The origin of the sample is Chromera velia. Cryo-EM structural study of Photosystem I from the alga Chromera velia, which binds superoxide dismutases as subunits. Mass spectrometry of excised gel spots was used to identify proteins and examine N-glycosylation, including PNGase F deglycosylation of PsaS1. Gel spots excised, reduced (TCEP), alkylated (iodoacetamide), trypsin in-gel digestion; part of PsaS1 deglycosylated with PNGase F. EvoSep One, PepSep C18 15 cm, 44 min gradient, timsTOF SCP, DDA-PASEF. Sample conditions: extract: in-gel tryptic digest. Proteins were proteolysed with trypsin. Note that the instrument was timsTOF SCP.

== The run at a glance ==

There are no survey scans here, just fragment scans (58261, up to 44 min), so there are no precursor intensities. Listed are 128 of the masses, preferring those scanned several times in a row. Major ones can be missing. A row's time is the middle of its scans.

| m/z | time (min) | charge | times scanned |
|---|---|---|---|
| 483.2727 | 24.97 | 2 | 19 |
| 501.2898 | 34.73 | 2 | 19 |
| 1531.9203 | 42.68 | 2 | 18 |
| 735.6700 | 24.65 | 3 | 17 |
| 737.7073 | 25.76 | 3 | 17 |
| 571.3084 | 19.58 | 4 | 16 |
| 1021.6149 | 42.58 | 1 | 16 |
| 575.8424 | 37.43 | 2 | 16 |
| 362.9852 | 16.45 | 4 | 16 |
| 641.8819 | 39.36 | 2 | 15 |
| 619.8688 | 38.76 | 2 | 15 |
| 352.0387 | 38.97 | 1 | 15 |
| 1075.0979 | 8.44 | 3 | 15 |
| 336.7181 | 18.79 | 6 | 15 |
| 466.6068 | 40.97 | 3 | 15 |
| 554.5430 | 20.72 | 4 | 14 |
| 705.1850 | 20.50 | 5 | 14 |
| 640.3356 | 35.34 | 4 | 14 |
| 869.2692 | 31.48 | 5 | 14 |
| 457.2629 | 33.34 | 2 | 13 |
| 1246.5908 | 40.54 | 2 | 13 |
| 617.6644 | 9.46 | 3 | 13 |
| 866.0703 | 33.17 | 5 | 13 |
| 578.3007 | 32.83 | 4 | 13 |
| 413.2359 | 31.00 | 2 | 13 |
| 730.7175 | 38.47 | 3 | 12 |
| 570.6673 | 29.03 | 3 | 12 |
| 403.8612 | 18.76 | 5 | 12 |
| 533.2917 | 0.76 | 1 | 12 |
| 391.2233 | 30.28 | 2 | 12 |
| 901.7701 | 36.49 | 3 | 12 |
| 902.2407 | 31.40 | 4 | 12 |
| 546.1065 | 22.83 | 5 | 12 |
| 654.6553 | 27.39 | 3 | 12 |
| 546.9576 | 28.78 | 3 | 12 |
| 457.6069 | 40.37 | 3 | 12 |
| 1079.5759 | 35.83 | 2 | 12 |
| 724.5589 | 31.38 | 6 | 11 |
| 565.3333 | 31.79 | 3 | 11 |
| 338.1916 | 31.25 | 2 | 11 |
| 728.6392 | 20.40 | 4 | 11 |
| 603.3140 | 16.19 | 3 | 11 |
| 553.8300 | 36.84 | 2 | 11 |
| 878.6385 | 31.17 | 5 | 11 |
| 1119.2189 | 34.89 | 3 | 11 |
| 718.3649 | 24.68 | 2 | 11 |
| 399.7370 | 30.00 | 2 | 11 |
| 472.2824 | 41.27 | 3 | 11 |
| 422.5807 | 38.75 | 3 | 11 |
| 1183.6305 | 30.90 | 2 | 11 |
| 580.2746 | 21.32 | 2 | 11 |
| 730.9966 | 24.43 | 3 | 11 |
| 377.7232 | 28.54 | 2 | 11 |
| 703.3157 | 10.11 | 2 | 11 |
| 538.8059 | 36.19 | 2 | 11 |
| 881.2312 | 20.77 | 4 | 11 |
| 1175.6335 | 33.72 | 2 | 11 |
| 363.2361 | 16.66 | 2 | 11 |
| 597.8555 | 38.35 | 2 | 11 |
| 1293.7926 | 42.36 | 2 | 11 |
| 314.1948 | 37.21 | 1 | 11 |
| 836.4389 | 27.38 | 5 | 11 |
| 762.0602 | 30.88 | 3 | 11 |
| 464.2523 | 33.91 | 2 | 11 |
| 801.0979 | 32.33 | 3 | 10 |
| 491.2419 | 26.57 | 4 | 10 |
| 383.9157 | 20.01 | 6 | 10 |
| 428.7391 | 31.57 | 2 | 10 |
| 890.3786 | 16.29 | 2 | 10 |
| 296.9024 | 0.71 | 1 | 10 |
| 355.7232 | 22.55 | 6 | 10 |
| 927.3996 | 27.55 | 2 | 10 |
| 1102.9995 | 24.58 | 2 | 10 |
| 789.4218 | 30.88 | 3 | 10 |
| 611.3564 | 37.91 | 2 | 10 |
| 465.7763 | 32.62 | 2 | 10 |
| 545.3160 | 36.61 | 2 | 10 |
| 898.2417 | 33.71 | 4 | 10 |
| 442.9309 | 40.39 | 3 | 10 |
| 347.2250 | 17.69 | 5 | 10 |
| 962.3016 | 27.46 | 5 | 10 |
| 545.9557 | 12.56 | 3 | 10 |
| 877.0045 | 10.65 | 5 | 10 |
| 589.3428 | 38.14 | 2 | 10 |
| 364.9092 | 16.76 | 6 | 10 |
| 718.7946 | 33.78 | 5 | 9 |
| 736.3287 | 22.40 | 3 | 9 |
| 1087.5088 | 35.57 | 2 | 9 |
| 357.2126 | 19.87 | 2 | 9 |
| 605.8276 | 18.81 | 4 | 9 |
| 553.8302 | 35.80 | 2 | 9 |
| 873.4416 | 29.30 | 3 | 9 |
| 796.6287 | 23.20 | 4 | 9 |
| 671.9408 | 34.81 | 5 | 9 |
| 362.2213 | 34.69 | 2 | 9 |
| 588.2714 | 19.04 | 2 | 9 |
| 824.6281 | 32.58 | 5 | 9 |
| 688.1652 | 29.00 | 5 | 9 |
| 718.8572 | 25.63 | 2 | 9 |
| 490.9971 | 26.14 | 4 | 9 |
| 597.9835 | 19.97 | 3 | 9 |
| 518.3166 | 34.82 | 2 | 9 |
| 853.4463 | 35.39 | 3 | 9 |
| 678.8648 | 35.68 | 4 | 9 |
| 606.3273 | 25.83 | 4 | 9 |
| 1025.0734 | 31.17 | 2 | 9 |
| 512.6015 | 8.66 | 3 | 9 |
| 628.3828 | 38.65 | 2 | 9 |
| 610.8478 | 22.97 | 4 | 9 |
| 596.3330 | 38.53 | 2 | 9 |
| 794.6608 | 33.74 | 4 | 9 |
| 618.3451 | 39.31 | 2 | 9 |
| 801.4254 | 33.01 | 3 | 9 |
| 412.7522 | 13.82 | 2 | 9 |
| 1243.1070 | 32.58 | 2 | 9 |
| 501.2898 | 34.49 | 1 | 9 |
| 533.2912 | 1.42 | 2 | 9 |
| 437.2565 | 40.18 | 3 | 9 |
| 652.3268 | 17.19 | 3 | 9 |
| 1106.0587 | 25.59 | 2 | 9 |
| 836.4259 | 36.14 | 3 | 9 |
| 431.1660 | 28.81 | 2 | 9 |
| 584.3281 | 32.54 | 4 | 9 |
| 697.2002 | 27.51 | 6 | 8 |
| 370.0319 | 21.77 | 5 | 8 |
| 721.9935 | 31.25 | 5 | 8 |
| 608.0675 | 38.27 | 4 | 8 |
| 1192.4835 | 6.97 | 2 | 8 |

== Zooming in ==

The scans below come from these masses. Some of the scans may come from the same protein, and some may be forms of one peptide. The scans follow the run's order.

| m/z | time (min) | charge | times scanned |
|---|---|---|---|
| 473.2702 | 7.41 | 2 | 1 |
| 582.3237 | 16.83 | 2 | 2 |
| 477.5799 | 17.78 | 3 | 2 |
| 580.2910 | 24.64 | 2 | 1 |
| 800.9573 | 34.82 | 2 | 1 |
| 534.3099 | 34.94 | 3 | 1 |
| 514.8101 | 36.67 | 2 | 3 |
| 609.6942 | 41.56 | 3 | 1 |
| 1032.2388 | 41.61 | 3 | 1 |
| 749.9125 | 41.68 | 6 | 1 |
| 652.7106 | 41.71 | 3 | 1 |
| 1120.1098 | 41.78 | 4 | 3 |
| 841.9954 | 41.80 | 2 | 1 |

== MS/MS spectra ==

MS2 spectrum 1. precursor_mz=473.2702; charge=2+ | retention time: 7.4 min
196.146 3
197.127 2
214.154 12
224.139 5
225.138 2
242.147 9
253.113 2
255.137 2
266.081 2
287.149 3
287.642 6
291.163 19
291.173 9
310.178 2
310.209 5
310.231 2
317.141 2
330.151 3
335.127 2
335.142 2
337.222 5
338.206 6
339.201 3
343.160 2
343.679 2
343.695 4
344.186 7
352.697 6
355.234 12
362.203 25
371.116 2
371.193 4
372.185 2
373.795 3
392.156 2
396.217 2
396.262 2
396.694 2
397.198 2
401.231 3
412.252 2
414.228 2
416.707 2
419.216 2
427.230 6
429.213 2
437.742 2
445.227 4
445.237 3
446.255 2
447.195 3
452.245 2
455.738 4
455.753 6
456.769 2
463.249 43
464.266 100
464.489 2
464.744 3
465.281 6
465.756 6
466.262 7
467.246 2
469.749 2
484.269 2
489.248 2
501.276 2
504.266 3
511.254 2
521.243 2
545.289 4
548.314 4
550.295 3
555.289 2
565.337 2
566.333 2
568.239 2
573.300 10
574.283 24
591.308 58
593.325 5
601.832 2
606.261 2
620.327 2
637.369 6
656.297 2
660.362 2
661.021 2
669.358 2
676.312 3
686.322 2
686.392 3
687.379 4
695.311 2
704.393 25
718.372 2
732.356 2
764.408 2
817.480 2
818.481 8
Matched peaks:
291.163: y3
362.203: y4
463.249: y5
591.308: y6
704.393: y7
352.697: y7^2
817.480: y8
242.147: b2
355.234: b3
344.186: y4-H2O
445.237: y5-H2O
573.300: y6-H2O
574.283: y6-NH3
287.149: y6-H2O^2
287.642: y6-NH3^2
686.392: y7-H2O
343.695: y7-H2O^2
224.139: b2-H2O
337.222: b3-H2O
338.206: b3-NH3
465.281: b4-H2O
466.262: b4-NH3
566.333: b5-H2O
637.369: b6-H2O
214.154: a2
464.266: precursor-H2O^2
Candidate peptides: {"QLIQTASGK": "99%"}

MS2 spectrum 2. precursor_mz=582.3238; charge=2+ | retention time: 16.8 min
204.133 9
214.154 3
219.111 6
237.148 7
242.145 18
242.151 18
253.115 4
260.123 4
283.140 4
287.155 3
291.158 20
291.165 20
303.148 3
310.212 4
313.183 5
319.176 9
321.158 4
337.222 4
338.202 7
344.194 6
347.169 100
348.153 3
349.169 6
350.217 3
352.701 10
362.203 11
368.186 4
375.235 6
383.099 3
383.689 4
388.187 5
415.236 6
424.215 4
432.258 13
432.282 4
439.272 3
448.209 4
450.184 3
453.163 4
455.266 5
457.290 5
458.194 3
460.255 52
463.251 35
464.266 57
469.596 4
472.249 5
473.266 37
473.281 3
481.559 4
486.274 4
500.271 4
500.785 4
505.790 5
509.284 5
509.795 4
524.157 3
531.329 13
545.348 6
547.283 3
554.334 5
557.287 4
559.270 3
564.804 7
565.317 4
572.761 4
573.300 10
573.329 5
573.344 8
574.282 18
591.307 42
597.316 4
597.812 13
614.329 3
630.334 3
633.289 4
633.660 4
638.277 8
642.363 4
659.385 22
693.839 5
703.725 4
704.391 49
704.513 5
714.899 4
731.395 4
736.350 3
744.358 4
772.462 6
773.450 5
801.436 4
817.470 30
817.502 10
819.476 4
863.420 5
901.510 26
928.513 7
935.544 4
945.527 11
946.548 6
Compared with scan 1, the neutral mass is about 218.11 Da heavier. The peaks in common include scan 1's y3, y4, y5, y6, y7, y7^2 and y8. Shifted by that mass: that scan's b2 to 460.255 (b4 here), b3 to 573.344 (b5 here).
Matched peaks:
204.133: y2
291.165: y3
362.203: y4
463.251: y5
591.307: y6
704.391: y7
352.701: y7^2
817.470: y8
945.527: y9
473.266: y9^2
219.111: b2
347.169: b3
460.255: b4
573.344: b5
344.194: y4-H2O
573.300: y6-H2O
574.282: y6-NH3
287.155: y6-H2O^2
928.513: y9-NH3
464.266: y9-H2O^2
500.271: y10-NH3^2
319.176: a3
432.258: a4
260.123: TAS internal
Candidate peptides: {"FAQLIQTASGK": "99%"}

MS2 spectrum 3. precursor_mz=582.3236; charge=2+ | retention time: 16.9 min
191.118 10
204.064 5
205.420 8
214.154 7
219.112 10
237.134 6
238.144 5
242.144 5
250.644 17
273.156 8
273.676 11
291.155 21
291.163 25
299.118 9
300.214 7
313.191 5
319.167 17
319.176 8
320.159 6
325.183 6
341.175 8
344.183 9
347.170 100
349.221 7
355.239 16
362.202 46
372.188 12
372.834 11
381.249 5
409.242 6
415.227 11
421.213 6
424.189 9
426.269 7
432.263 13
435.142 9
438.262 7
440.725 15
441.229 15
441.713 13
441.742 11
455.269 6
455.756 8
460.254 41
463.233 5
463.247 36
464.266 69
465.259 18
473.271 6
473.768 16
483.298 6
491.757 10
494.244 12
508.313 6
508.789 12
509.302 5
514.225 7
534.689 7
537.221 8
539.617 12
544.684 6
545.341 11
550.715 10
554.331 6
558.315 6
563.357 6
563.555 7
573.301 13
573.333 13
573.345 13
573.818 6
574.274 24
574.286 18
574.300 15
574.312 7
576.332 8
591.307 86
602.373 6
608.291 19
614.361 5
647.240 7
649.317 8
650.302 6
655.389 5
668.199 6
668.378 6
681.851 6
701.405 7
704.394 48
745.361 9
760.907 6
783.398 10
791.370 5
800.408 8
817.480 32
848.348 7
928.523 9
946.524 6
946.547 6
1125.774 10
The same precursor as scan 2 and at about the same time. Shared peaks include that scan's b5, y3, y4, y5, y6, y7, y8 and y9^2.
Matched peaks:
291.163: y3
362.202: y4
463.247: y5
591.307: y6
704.394: y7
817.480: y8
409.242: y8^2
473.271: y9^2
508.789: y10^2
219.112: b2
347.170: b3
460.254: b4
573.345: b5
701.405: b6
273.156: y3-H2O
573.301: y6-H2O
574.286: y6-NH3
344.183: y7-NH3^2
464.266: y9-H2O^2
191.118: a2
319.176: a3
545.341: a5
426.269: AQLI internal
Candidate peptides: {"FAQLIQTASGK": "99%"}

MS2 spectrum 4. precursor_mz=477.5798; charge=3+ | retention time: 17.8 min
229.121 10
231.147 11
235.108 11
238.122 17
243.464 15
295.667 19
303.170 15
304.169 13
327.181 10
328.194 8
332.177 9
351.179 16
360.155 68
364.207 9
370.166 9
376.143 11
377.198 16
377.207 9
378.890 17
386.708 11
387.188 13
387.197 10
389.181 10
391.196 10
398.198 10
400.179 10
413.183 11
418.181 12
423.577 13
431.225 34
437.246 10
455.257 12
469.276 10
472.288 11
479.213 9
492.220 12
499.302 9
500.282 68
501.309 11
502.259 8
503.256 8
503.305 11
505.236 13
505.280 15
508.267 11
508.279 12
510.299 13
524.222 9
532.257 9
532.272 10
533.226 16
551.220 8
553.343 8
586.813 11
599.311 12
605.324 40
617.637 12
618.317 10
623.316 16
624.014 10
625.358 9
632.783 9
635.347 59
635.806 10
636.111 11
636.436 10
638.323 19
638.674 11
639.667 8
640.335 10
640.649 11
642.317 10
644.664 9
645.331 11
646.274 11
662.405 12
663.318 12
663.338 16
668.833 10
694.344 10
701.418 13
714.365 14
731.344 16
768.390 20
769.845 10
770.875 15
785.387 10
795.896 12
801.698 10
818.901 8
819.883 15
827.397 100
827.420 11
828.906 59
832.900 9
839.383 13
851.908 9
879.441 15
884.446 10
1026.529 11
Matched peaks:
508.279: y4
605.324: y5
303.170: y5^2
768.390: y6
387.197: b4
500.282: b5
663.338: b6
332.177: b6^2
1026.529: y8-H2O
370.166: b4-NH3
645.331: b6-H2O
472.288: a5
635.347: a6
Candidate peptides: {"SGKNIYYPDFVK": "70%"}

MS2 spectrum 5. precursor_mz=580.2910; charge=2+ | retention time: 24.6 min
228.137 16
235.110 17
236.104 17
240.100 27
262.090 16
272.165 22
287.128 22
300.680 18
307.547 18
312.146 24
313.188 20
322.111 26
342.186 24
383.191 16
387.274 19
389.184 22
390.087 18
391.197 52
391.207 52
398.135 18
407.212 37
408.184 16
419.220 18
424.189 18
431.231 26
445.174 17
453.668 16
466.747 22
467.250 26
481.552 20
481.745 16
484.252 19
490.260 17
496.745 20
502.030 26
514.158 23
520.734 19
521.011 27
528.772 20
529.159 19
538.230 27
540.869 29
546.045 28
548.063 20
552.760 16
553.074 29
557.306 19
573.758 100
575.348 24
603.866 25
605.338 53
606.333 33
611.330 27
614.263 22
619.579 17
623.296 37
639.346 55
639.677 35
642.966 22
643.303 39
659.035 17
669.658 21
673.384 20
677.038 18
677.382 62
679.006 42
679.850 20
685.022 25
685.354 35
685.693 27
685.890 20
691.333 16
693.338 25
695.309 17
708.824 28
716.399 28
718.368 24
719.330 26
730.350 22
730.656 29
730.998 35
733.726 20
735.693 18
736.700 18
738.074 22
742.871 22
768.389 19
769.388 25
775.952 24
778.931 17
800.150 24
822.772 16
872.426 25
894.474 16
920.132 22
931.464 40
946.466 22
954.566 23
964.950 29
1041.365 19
Matched peaks: nothing assigned
Candidate peptides: none found

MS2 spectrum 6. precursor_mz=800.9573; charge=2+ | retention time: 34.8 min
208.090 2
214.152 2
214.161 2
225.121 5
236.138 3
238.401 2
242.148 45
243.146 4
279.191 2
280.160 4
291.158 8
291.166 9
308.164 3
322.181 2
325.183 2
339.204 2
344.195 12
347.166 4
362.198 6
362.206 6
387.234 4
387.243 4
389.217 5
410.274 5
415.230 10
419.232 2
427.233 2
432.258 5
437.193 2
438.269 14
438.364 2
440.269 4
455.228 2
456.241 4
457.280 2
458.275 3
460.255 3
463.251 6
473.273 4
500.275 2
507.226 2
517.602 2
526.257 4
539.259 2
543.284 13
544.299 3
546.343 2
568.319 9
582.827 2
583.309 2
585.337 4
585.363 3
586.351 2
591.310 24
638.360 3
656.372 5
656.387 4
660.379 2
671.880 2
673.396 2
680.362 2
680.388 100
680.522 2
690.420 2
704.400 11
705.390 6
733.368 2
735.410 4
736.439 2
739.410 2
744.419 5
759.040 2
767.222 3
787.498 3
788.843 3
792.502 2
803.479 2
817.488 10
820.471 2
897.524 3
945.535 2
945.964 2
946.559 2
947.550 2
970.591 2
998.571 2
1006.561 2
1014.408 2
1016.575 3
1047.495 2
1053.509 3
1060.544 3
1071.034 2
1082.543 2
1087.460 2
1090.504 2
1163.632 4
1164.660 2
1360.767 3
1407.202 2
Relative to scan 2, the neutral mass is about 437.27 Da heavier. Recurring here: scan 2's y3, y4, y5, y6, y7, y8, y9 and y9^2. Moved by the same mass: that scan's b2 to 656.372 (b6 here), b4 to 897.524 (b8 here).
Matched peaks:
291.166: y3
362.206: y4
463.251: y5
591.310: y6
704.400: y7
817.488: y8
945.535: y9
473.273: y9^2
1016.575: y10
1163.632: y11
680.388: y13^2
744.419: y14^2
242.148: b2
339.204: b3
438.269: b4
585.337: b5
656.372: b6
897.524: b8
344.195: y4-H2O
998.571: y10-H2O
500.275: y10-NH3^2
671.880: y13-NH3^2
735.410: y14-H2O^2
225.121: b2-NH3
322.181: b3-NH3
568.319: b5-NH3
638.360: b6-H2O
214.152: a2
410.274: a4
460.255: FAQL internal
Candidate peptides: {"LQPVFAQLIQTASGK": "99%"}

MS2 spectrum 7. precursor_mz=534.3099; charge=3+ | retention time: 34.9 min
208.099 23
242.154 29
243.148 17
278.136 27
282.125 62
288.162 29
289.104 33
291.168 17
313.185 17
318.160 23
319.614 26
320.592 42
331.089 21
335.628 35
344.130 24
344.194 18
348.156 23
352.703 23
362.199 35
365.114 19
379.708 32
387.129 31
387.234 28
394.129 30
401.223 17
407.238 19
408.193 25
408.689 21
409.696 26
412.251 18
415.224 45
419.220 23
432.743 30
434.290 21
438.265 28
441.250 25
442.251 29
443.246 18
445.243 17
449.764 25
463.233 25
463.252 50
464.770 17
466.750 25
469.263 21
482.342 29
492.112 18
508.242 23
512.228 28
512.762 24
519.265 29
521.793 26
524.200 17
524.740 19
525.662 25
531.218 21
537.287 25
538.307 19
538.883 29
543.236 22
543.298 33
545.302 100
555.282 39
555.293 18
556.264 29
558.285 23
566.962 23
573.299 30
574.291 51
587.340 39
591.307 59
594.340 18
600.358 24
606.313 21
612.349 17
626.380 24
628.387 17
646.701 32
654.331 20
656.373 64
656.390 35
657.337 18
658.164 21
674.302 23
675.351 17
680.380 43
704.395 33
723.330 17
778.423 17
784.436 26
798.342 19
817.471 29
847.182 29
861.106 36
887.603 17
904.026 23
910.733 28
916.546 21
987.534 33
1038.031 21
The same neutral mass as scan 6, at another charge and at about the same time. The peaks in common include that scan's b6, y3, y4, y5, y6, y7, y8 and y13^2.
Matched peaks:
291.168: y3
362.199: y4
463.252: y5
591.307: y6
704.395: y7
352.703: y7^2
817.471: y8
680.380: y13^2
242.154: b2
438.265: b4
656.373: b6
784.436: b7
344.194: y4-H2O
445.243: y5-H2O
573.299: y6-H2O
574.291: y6-NH3
313.185: AQL internal
Candidate peptides: {"LQPVFAQLIQTASGK": "99%"}

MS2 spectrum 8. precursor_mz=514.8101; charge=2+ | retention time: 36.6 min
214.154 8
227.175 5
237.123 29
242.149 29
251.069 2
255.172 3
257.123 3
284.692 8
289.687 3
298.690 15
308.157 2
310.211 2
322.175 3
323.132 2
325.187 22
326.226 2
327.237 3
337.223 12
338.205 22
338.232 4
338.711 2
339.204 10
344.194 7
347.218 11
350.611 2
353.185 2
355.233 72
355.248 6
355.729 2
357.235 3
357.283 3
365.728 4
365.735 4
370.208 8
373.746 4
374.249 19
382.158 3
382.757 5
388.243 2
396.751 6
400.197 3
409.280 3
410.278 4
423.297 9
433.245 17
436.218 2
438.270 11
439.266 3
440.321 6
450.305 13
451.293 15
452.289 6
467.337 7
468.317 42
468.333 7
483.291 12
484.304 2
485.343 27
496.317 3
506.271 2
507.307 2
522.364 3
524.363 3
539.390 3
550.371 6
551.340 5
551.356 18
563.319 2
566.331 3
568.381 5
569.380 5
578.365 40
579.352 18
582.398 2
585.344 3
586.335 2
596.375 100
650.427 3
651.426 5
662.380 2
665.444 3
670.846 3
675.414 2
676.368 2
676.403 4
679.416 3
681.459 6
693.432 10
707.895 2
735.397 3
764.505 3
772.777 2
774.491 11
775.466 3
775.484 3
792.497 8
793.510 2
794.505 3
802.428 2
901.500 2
Matched peaks:
237.123: y2
433.245: y4
242.149: b2
355.233: b3
468.317: b4
596.375: b5
693.432: b6
792.497: b7
337.223: b3-H2O
338.205: b3-NH3
450.305: b4-H2O
451.293: b4-NH3
578.365: b5-H2O
579.352: b5-NH3
675.414: b6-H2O
676.403: b6-NH3
774.491: b7-H2O
775.466: b7-NH3
214.154: a2
327.237: a3
440.321: a4
568.381: a5
764.505: a7
227.175: IL internal
325.187: QPV internal
339.204: LQP internal
344.194: PVF internal
438.270: LQPV internal
452.289: LLQP internal
Candidate peptides: {"QILLQPVFA": "99%"}

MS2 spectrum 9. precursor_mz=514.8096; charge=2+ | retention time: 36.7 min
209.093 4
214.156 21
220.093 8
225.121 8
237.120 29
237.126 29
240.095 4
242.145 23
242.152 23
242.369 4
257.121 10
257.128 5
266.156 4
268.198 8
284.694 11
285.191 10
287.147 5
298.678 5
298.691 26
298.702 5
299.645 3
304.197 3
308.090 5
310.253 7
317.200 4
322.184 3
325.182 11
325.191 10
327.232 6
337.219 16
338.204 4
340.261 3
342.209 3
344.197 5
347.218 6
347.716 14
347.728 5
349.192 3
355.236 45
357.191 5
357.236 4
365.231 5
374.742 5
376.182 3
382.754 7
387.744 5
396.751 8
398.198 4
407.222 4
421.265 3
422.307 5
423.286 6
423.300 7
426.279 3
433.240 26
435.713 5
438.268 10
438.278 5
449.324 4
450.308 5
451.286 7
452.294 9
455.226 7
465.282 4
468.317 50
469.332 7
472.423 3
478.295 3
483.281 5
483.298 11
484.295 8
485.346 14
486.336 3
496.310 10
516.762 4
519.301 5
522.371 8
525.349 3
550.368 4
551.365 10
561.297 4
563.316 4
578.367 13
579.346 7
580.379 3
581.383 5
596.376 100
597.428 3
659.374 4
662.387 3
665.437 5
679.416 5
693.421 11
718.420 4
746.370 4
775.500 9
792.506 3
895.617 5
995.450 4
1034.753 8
Same precursor as scan 8 and at about the same time. Shared peaks include scan 8's b2, b3, b4, b5, b6, b7, y2 and y4.
Matched peaks:
237.126: y2
433.240: y4
561.297: y5
242.152: b2
355.236: b3
468.317: b4
596.376: b5
693.421: b6
792.506: b7
225.121: b2-NH3
337.219: b3-H2O
338.204: b3-NH3
450.308: b4-H2O
451.286: b4-NH3
578.367: b5-H2O
579.346: b5-NH3
214.156: a2
665.437: a6
340.261: ILL internal
344.197: PVF internal
438.268: LQPV internal
Candidate peptides: {"QILLQPVFA": "99%"}

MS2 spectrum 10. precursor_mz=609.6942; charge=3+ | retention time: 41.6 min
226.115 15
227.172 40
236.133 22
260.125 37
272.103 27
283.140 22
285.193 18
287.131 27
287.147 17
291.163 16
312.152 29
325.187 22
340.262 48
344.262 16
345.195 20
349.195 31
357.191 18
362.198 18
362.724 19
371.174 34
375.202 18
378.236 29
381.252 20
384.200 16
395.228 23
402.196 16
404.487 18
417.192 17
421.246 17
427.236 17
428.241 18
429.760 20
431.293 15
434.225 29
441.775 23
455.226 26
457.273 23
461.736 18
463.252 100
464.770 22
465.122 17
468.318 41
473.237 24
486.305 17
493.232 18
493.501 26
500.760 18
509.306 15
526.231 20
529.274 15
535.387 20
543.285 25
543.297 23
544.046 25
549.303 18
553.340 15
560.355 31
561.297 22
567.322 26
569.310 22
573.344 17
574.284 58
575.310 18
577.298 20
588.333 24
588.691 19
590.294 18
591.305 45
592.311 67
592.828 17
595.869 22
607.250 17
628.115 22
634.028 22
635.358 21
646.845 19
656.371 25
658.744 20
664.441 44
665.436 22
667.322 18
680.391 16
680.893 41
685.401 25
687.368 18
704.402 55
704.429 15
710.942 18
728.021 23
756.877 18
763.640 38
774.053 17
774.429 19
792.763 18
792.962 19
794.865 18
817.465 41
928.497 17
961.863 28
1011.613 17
Relative to scan 7, the neutral mass is about 226.15 Da heavier. Shared peaks include that scan's y3, y4, y5, y6, y7, y8 and y13^2. Moved by the same mass: that scan's b2 to 468.318 (b4 here).
Matched peaks:
291.163: y3
362.198: y4
463.252: y5
591.305: y6
704.402: y7
817.465: y8
680.391: y13^2
227.172: b2
340.262: b3
468.318: b4
664.441: b6
574.284: y6-NH3
687.368: y7-NH3
928.497: y9-NH3
260.125: TAS internal
325.187: QPV internal
656.371: PVFAQL internal
Candidate peptides: {"ILLQPVFAQLIQTASGK": "99%"}

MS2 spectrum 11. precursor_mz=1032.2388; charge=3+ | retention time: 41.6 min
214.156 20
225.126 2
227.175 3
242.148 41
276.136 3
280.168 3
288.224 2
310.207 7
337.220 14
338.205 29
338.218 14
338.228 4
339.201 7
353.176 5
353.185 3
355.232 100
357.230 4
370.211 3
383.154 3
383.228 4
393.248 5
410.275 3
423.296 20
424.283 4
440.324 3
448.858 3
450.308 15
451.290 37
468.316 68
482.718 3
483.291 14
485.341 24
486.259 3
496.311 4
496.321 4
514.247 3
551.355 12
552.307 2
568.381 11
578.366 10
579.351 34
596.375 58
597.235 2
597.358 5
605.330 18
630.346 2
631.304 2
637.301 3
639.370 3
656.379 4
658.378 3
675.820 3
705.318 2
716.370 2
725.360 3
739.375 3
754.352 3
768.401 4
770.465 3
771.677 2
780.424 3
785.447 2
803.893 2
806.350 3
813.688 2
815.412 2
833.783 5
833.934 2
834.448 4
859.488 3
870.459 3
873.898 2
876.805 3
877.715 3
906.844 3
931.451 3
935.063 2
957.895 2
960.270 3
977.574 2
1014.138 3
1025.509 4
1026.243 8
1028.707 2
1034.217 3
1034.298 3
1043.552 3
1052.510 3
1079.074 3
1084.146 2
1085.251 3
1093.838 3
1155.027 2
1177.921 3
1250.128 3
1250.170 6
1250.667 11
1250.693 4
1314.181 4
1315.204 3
Compared with scan 8, the neutral mass is about 2066.09 Da heavier. Shared peaks include that scan's b2, b3, b4 and b5.
Matched peaks:
393.248: y3
605.330: y5
768.401: y6
931.451: y7
1250.170: y22^2
1314.181: y23^2
242.148: b2
355.232: b3
468.316: b4
596.375: b5
225.126: b2-NH3
337.220: b3-H2O
338.205: b3-NH3
450.308: b4-H2O
451.290: b4-NH3
578.366: b5-H2O
579.351: b5-NH3
214.156: a2
440.324: a4
568.381: a5
1026.243: precursor-H2O^3
227.175: IL internal
339.201: LQP internal
483.291: QLIQ internal
1250.667: y22^2 iso1
Candidate peptides: {"QILLQPVFAQLIQTASGKNIYYPDFVK": "90%"}

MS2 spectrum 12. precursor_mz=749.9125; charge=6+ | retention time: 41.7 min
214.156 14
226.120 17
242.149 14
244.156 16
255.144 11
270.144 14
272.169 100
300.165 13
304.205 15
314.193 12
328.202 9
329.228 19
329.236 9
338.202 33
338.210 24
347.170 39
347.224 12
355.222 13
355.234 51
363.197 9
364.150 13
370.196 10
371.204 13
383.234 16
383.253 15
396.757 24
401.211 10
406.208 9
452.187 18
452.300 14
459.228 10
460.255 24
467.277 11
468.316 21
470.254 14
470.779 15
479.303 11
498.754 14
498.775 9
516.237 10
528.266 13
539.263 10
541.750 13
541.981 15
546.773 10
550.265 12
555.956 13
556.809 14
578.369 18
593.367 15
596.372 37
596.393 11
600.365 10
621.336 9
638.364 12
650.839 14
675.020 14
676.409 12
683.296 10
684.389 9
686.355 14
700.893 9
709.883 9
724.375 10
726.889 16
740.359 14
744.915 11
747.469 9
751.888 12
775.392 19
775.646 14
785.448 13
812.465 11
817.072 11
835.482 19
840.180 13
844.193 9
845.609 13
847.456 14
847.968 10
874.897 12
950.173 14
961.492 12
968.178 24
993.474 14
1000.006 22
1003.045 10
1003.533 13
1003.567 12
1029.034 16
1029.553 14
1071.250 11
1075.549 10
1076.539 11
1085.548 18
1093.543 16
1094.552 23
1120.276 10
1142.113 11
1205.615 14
Against scan 11, this peptide measures about 1399.74 Da heavier. Shared peaks include scan 11's b2, b3, b4 and b5.
Matched peaks:
272.169: y2
300.165: y7^3
709.883: y11^2
1003.045: y16^2
242.149: b2
355.234: b3
468.316: b4
596.372: b5
255.144: y2-NH3
1075.549: y17-H2O^2
338.210: b3-NH3
578.369: b5-H2O
676.409: b6-NH3
214.156: a2
347.170: FAQ internal
460.255: FAQL internal
724.375: PLNQRD internal
Candidate peptides: {"QILLQPVFAQLIQTASGKNIYYPDFVKLFYPLNQRDPR": "60%"}

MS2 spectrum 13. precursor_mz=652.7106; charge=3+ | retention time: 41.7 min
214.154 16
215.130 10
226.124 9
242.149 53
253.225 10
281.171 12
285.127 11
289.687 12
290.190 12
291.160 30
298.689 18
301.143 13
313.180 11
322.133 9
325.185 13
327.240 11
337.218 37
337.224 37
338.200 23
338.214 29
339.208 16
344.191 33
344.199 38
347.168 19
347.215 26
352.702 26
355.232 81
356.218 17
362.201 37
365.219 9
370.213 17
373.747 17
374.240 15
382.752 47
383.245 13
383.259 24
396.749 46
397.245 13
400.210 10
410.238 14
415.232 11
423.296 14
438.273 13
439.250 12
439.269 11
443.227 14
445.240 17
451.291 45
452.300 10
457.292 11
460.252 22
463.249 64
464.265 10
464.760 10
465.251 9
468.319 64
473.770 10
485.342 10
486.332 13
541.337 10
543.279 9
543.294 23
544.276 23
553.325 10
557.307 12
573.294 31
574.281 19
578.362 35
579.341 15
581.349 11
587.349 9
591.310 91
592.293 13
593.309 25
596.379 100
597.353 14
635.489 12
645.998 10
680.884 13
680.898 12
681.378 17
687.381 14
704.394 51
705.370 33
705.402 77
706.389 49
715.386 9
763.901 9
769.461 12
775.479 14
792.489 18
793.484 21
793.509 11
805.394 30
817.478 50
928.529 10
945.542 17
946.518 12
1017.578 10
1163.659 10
Compared with scan 10, the neutral mass is about 129.05 Da heavier. Recurring here: scan 10's y4, y5, y6, y7 and y8.
Matched peaks:
362.201: y4
463.249: y5
591.310: y6
704.394: y7
352.702: y7^2
817.478: y8
946.518: y9
473.770: y9^2
680.884: y13^2
242.149: b2
355.232: b3
468.319: b4
596.379: b5
792.489: b7
344.191: y4-H2O
445.240: y5-H2O
573.294: y6-H2O
574.281: y6-NH3
687.381: y7-NH3
464.760: y9-H2O^2
465.251: y9-NH3^2
337.224: b3-H2O
338.214: b3-NH3
451.291: b4-NH3
578.362: b5-H2O
579.341: b5-NH3
775.479: b7-NH3
214.154: a2
327.240: a3
325.185: QPV internal
344.199: PVF internal
356.218: Q(+0.98)LI internal
415.232: PVFA internal
438.273: LQPV internal
544.276: PVFAQ(+0.98) internal
Candidate peptides: {"QILLQPVFAQ(+0.98)LIQTASGK": "80%"}

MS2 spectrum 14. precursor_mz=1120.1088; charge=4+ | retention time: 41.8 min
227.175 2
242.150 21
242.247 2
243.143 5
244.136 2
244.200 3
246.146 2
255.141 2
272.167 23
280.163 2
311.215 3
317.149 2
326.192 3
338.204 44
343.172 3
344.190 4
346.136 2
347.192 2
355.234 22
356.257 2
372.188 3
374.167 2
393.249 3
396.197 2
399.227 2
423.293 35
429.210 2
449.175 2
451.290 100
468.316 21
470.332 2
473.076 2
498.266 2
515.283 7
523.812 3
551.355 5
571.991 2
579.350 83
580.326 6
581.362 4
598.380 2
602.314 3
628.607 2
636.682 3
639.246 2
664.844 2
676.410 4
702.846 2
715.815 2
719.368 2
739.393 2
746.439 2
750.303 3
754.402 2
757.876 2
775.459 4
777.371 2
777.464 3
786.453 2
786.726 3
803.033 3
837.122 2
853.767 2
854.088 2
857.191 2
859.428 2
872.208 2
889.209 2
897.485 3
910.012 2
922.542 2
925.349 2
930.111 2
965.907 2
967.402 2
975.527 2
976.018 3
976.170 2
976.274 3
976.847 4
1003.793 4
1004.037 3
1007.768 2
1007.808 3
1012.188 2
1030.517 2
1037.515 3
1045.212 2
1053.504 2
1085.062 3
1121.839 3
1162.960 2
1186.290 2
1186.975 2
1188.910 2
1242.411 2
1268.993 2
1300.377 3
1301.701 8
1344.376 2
Matched peaks:
272.167: y2
498.266: y8^2
636.682: y15^3
1300.377: y33^3
338.204: b3
451.290: b4
579.350: b5
676.410: b6
775.459: b7
922.542: b8
255.141: y2-NH3
423.293: a4
551.355: a5
227.175: IL internal
242.150: LQ internal
243.143: KN internal
344.190: ASGK internal
355.234: LLQ internal
468.316: ILLQ internal
Candidate peptides: {"(-17.03)-QILLQPVFAQLIQTASGKNIYYPDFVKLFYPLNQRDPR": "60%"}

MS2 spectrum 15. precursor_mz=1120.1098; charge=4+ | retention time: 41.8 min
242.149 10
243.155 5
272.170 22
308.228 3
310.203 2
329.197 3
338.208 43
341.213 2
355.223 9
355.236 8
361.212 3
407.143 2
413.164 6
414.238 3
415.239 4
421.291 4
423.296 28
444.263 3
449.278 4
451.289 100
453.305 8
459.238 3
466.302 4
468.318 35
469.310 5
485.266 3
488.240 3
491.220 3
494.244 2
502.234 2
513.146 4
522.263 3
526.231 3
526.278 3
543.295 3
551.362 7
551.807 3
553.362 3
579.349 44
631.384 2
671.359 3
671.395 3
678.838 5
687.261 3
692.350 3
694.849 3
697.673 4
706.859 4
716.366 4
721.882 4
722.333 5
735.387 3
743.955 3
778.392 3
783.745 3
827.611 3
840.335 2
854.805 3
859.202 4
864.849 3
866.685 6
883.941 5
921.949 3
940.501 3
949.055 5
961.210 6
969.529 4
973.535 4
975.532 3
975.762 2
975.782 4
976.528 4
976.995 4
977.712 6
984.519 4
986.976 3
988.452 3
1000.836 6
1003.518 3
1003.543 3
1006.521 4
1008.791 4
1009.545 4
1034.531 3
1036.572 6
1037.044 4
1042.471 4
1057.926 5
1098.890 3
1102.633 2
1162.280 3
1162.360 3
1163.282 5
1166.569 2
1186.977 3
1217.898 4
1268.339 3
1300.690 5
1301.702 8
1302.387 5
Matched peaks:
272.170: y2
543.295: y4
671.359: y5
1162.280: y29^3
338.208: b3
451.289: b4
579.349: b5
526.278: y4-NH3
423.296: a4
468.318: ILLQ internal
Candidate peptides: {"(-17.03)-QILLQPVFAQLIQTASGKNIYYPDFVKLFYPLNQRDPR": "60%"}

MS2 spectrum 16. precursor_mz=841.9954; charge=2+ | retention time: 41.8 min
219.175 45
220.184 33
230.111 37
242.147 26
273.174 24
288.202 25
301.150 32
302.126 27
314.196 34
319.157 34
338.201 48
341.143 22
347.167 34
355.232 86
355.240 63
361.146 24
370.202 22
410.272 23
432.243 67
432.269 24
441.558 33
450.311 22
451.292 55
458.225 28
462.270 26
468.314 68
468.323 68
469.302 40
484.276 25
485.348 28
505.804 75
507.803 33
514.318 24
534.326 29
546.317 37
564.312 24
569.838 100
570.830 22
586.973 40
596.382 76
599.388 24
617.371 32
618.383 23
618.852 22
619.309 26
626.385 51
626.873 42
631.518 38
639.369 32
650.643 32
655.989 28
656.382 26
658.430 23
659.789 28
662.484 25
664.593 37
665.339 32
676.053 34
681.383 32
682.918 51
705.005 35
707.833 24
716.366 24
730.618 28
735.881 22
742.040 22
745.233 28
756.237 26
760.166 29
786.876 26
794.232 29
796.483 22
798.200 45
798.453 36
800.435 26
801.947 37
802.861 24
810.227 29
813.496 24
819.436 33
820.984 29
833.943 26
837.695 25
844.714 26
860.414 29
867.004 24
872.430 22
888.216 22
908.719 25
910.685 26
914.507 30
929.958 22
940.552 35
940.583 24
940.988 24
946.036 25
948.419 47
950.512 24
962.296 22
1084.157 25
Matched peaks:
319.157: y3
432.243: y4
242.147: b2
355.232: b3
468.314: b4
596.382: b5
301.150: y3-H2O
338.201: b3-NH3
450.311: b4-H2O
451.292: b4-NH3
Candidate peptides: {"QILLQPVFAQLIQTA": "35%"}

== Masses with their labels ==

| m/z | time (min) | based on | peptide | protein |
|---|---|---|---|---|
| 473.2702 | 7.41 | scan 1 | QLIQTASGK | psaB |
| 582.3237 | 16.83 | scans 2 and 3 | FAQLIQTASGK | psaB |
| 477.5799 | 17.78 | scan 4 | SGKNIYYPDFVK (uncertain) | psaB, if the peptide is right |
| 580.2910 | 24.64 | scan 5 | unknown | - |
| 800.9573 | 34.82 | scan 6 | LQPVFAQLIQTASGK | psaB |
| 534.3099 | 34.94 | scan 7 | LQPVFAQLIQTASGK | psaB |
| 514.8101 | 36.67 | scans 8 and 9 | QILLQPVFA | psaB |
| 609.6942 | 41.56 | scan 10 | ILLQPVFAQLIQTASGK | psaB |
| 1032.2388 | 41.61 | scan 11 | QILLQPVFAQLIQTASGKNIYYPDFVK | psaB |
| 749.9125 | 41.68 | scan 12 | QILLQPVFAQLIQTASGKNIYYPDFVKLFYPLNQRDPR (uncertain) | psaB, if the peptide is right |
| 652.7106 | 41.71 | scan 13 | QILLQPVFAQ(+0.98)LIQTASGK (uncertain) | psaB, if the peptide is right |
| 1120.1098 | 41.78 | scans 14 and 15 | (-17.03)-QILLQPVFAQLIQTASGKNIYYPDFVKLFYPLNQRDPR (uncertain) | psaB, if the peptide is right |
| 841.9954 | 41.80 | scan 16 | QILLQPVFAQLIQTA (only a guess) | psaB, if the peptide is right |

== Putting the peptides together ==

- Scans 1, 2, 3, 6, 7, 8, 9, 10 and 11: 6 peptides of photosystem I (psaB, D9IXI4, Chromera velia). These scans cover residues 863-889 of its 1139 residues. Scans 4, 12, 13, 14, 15 and 16 may belong here too.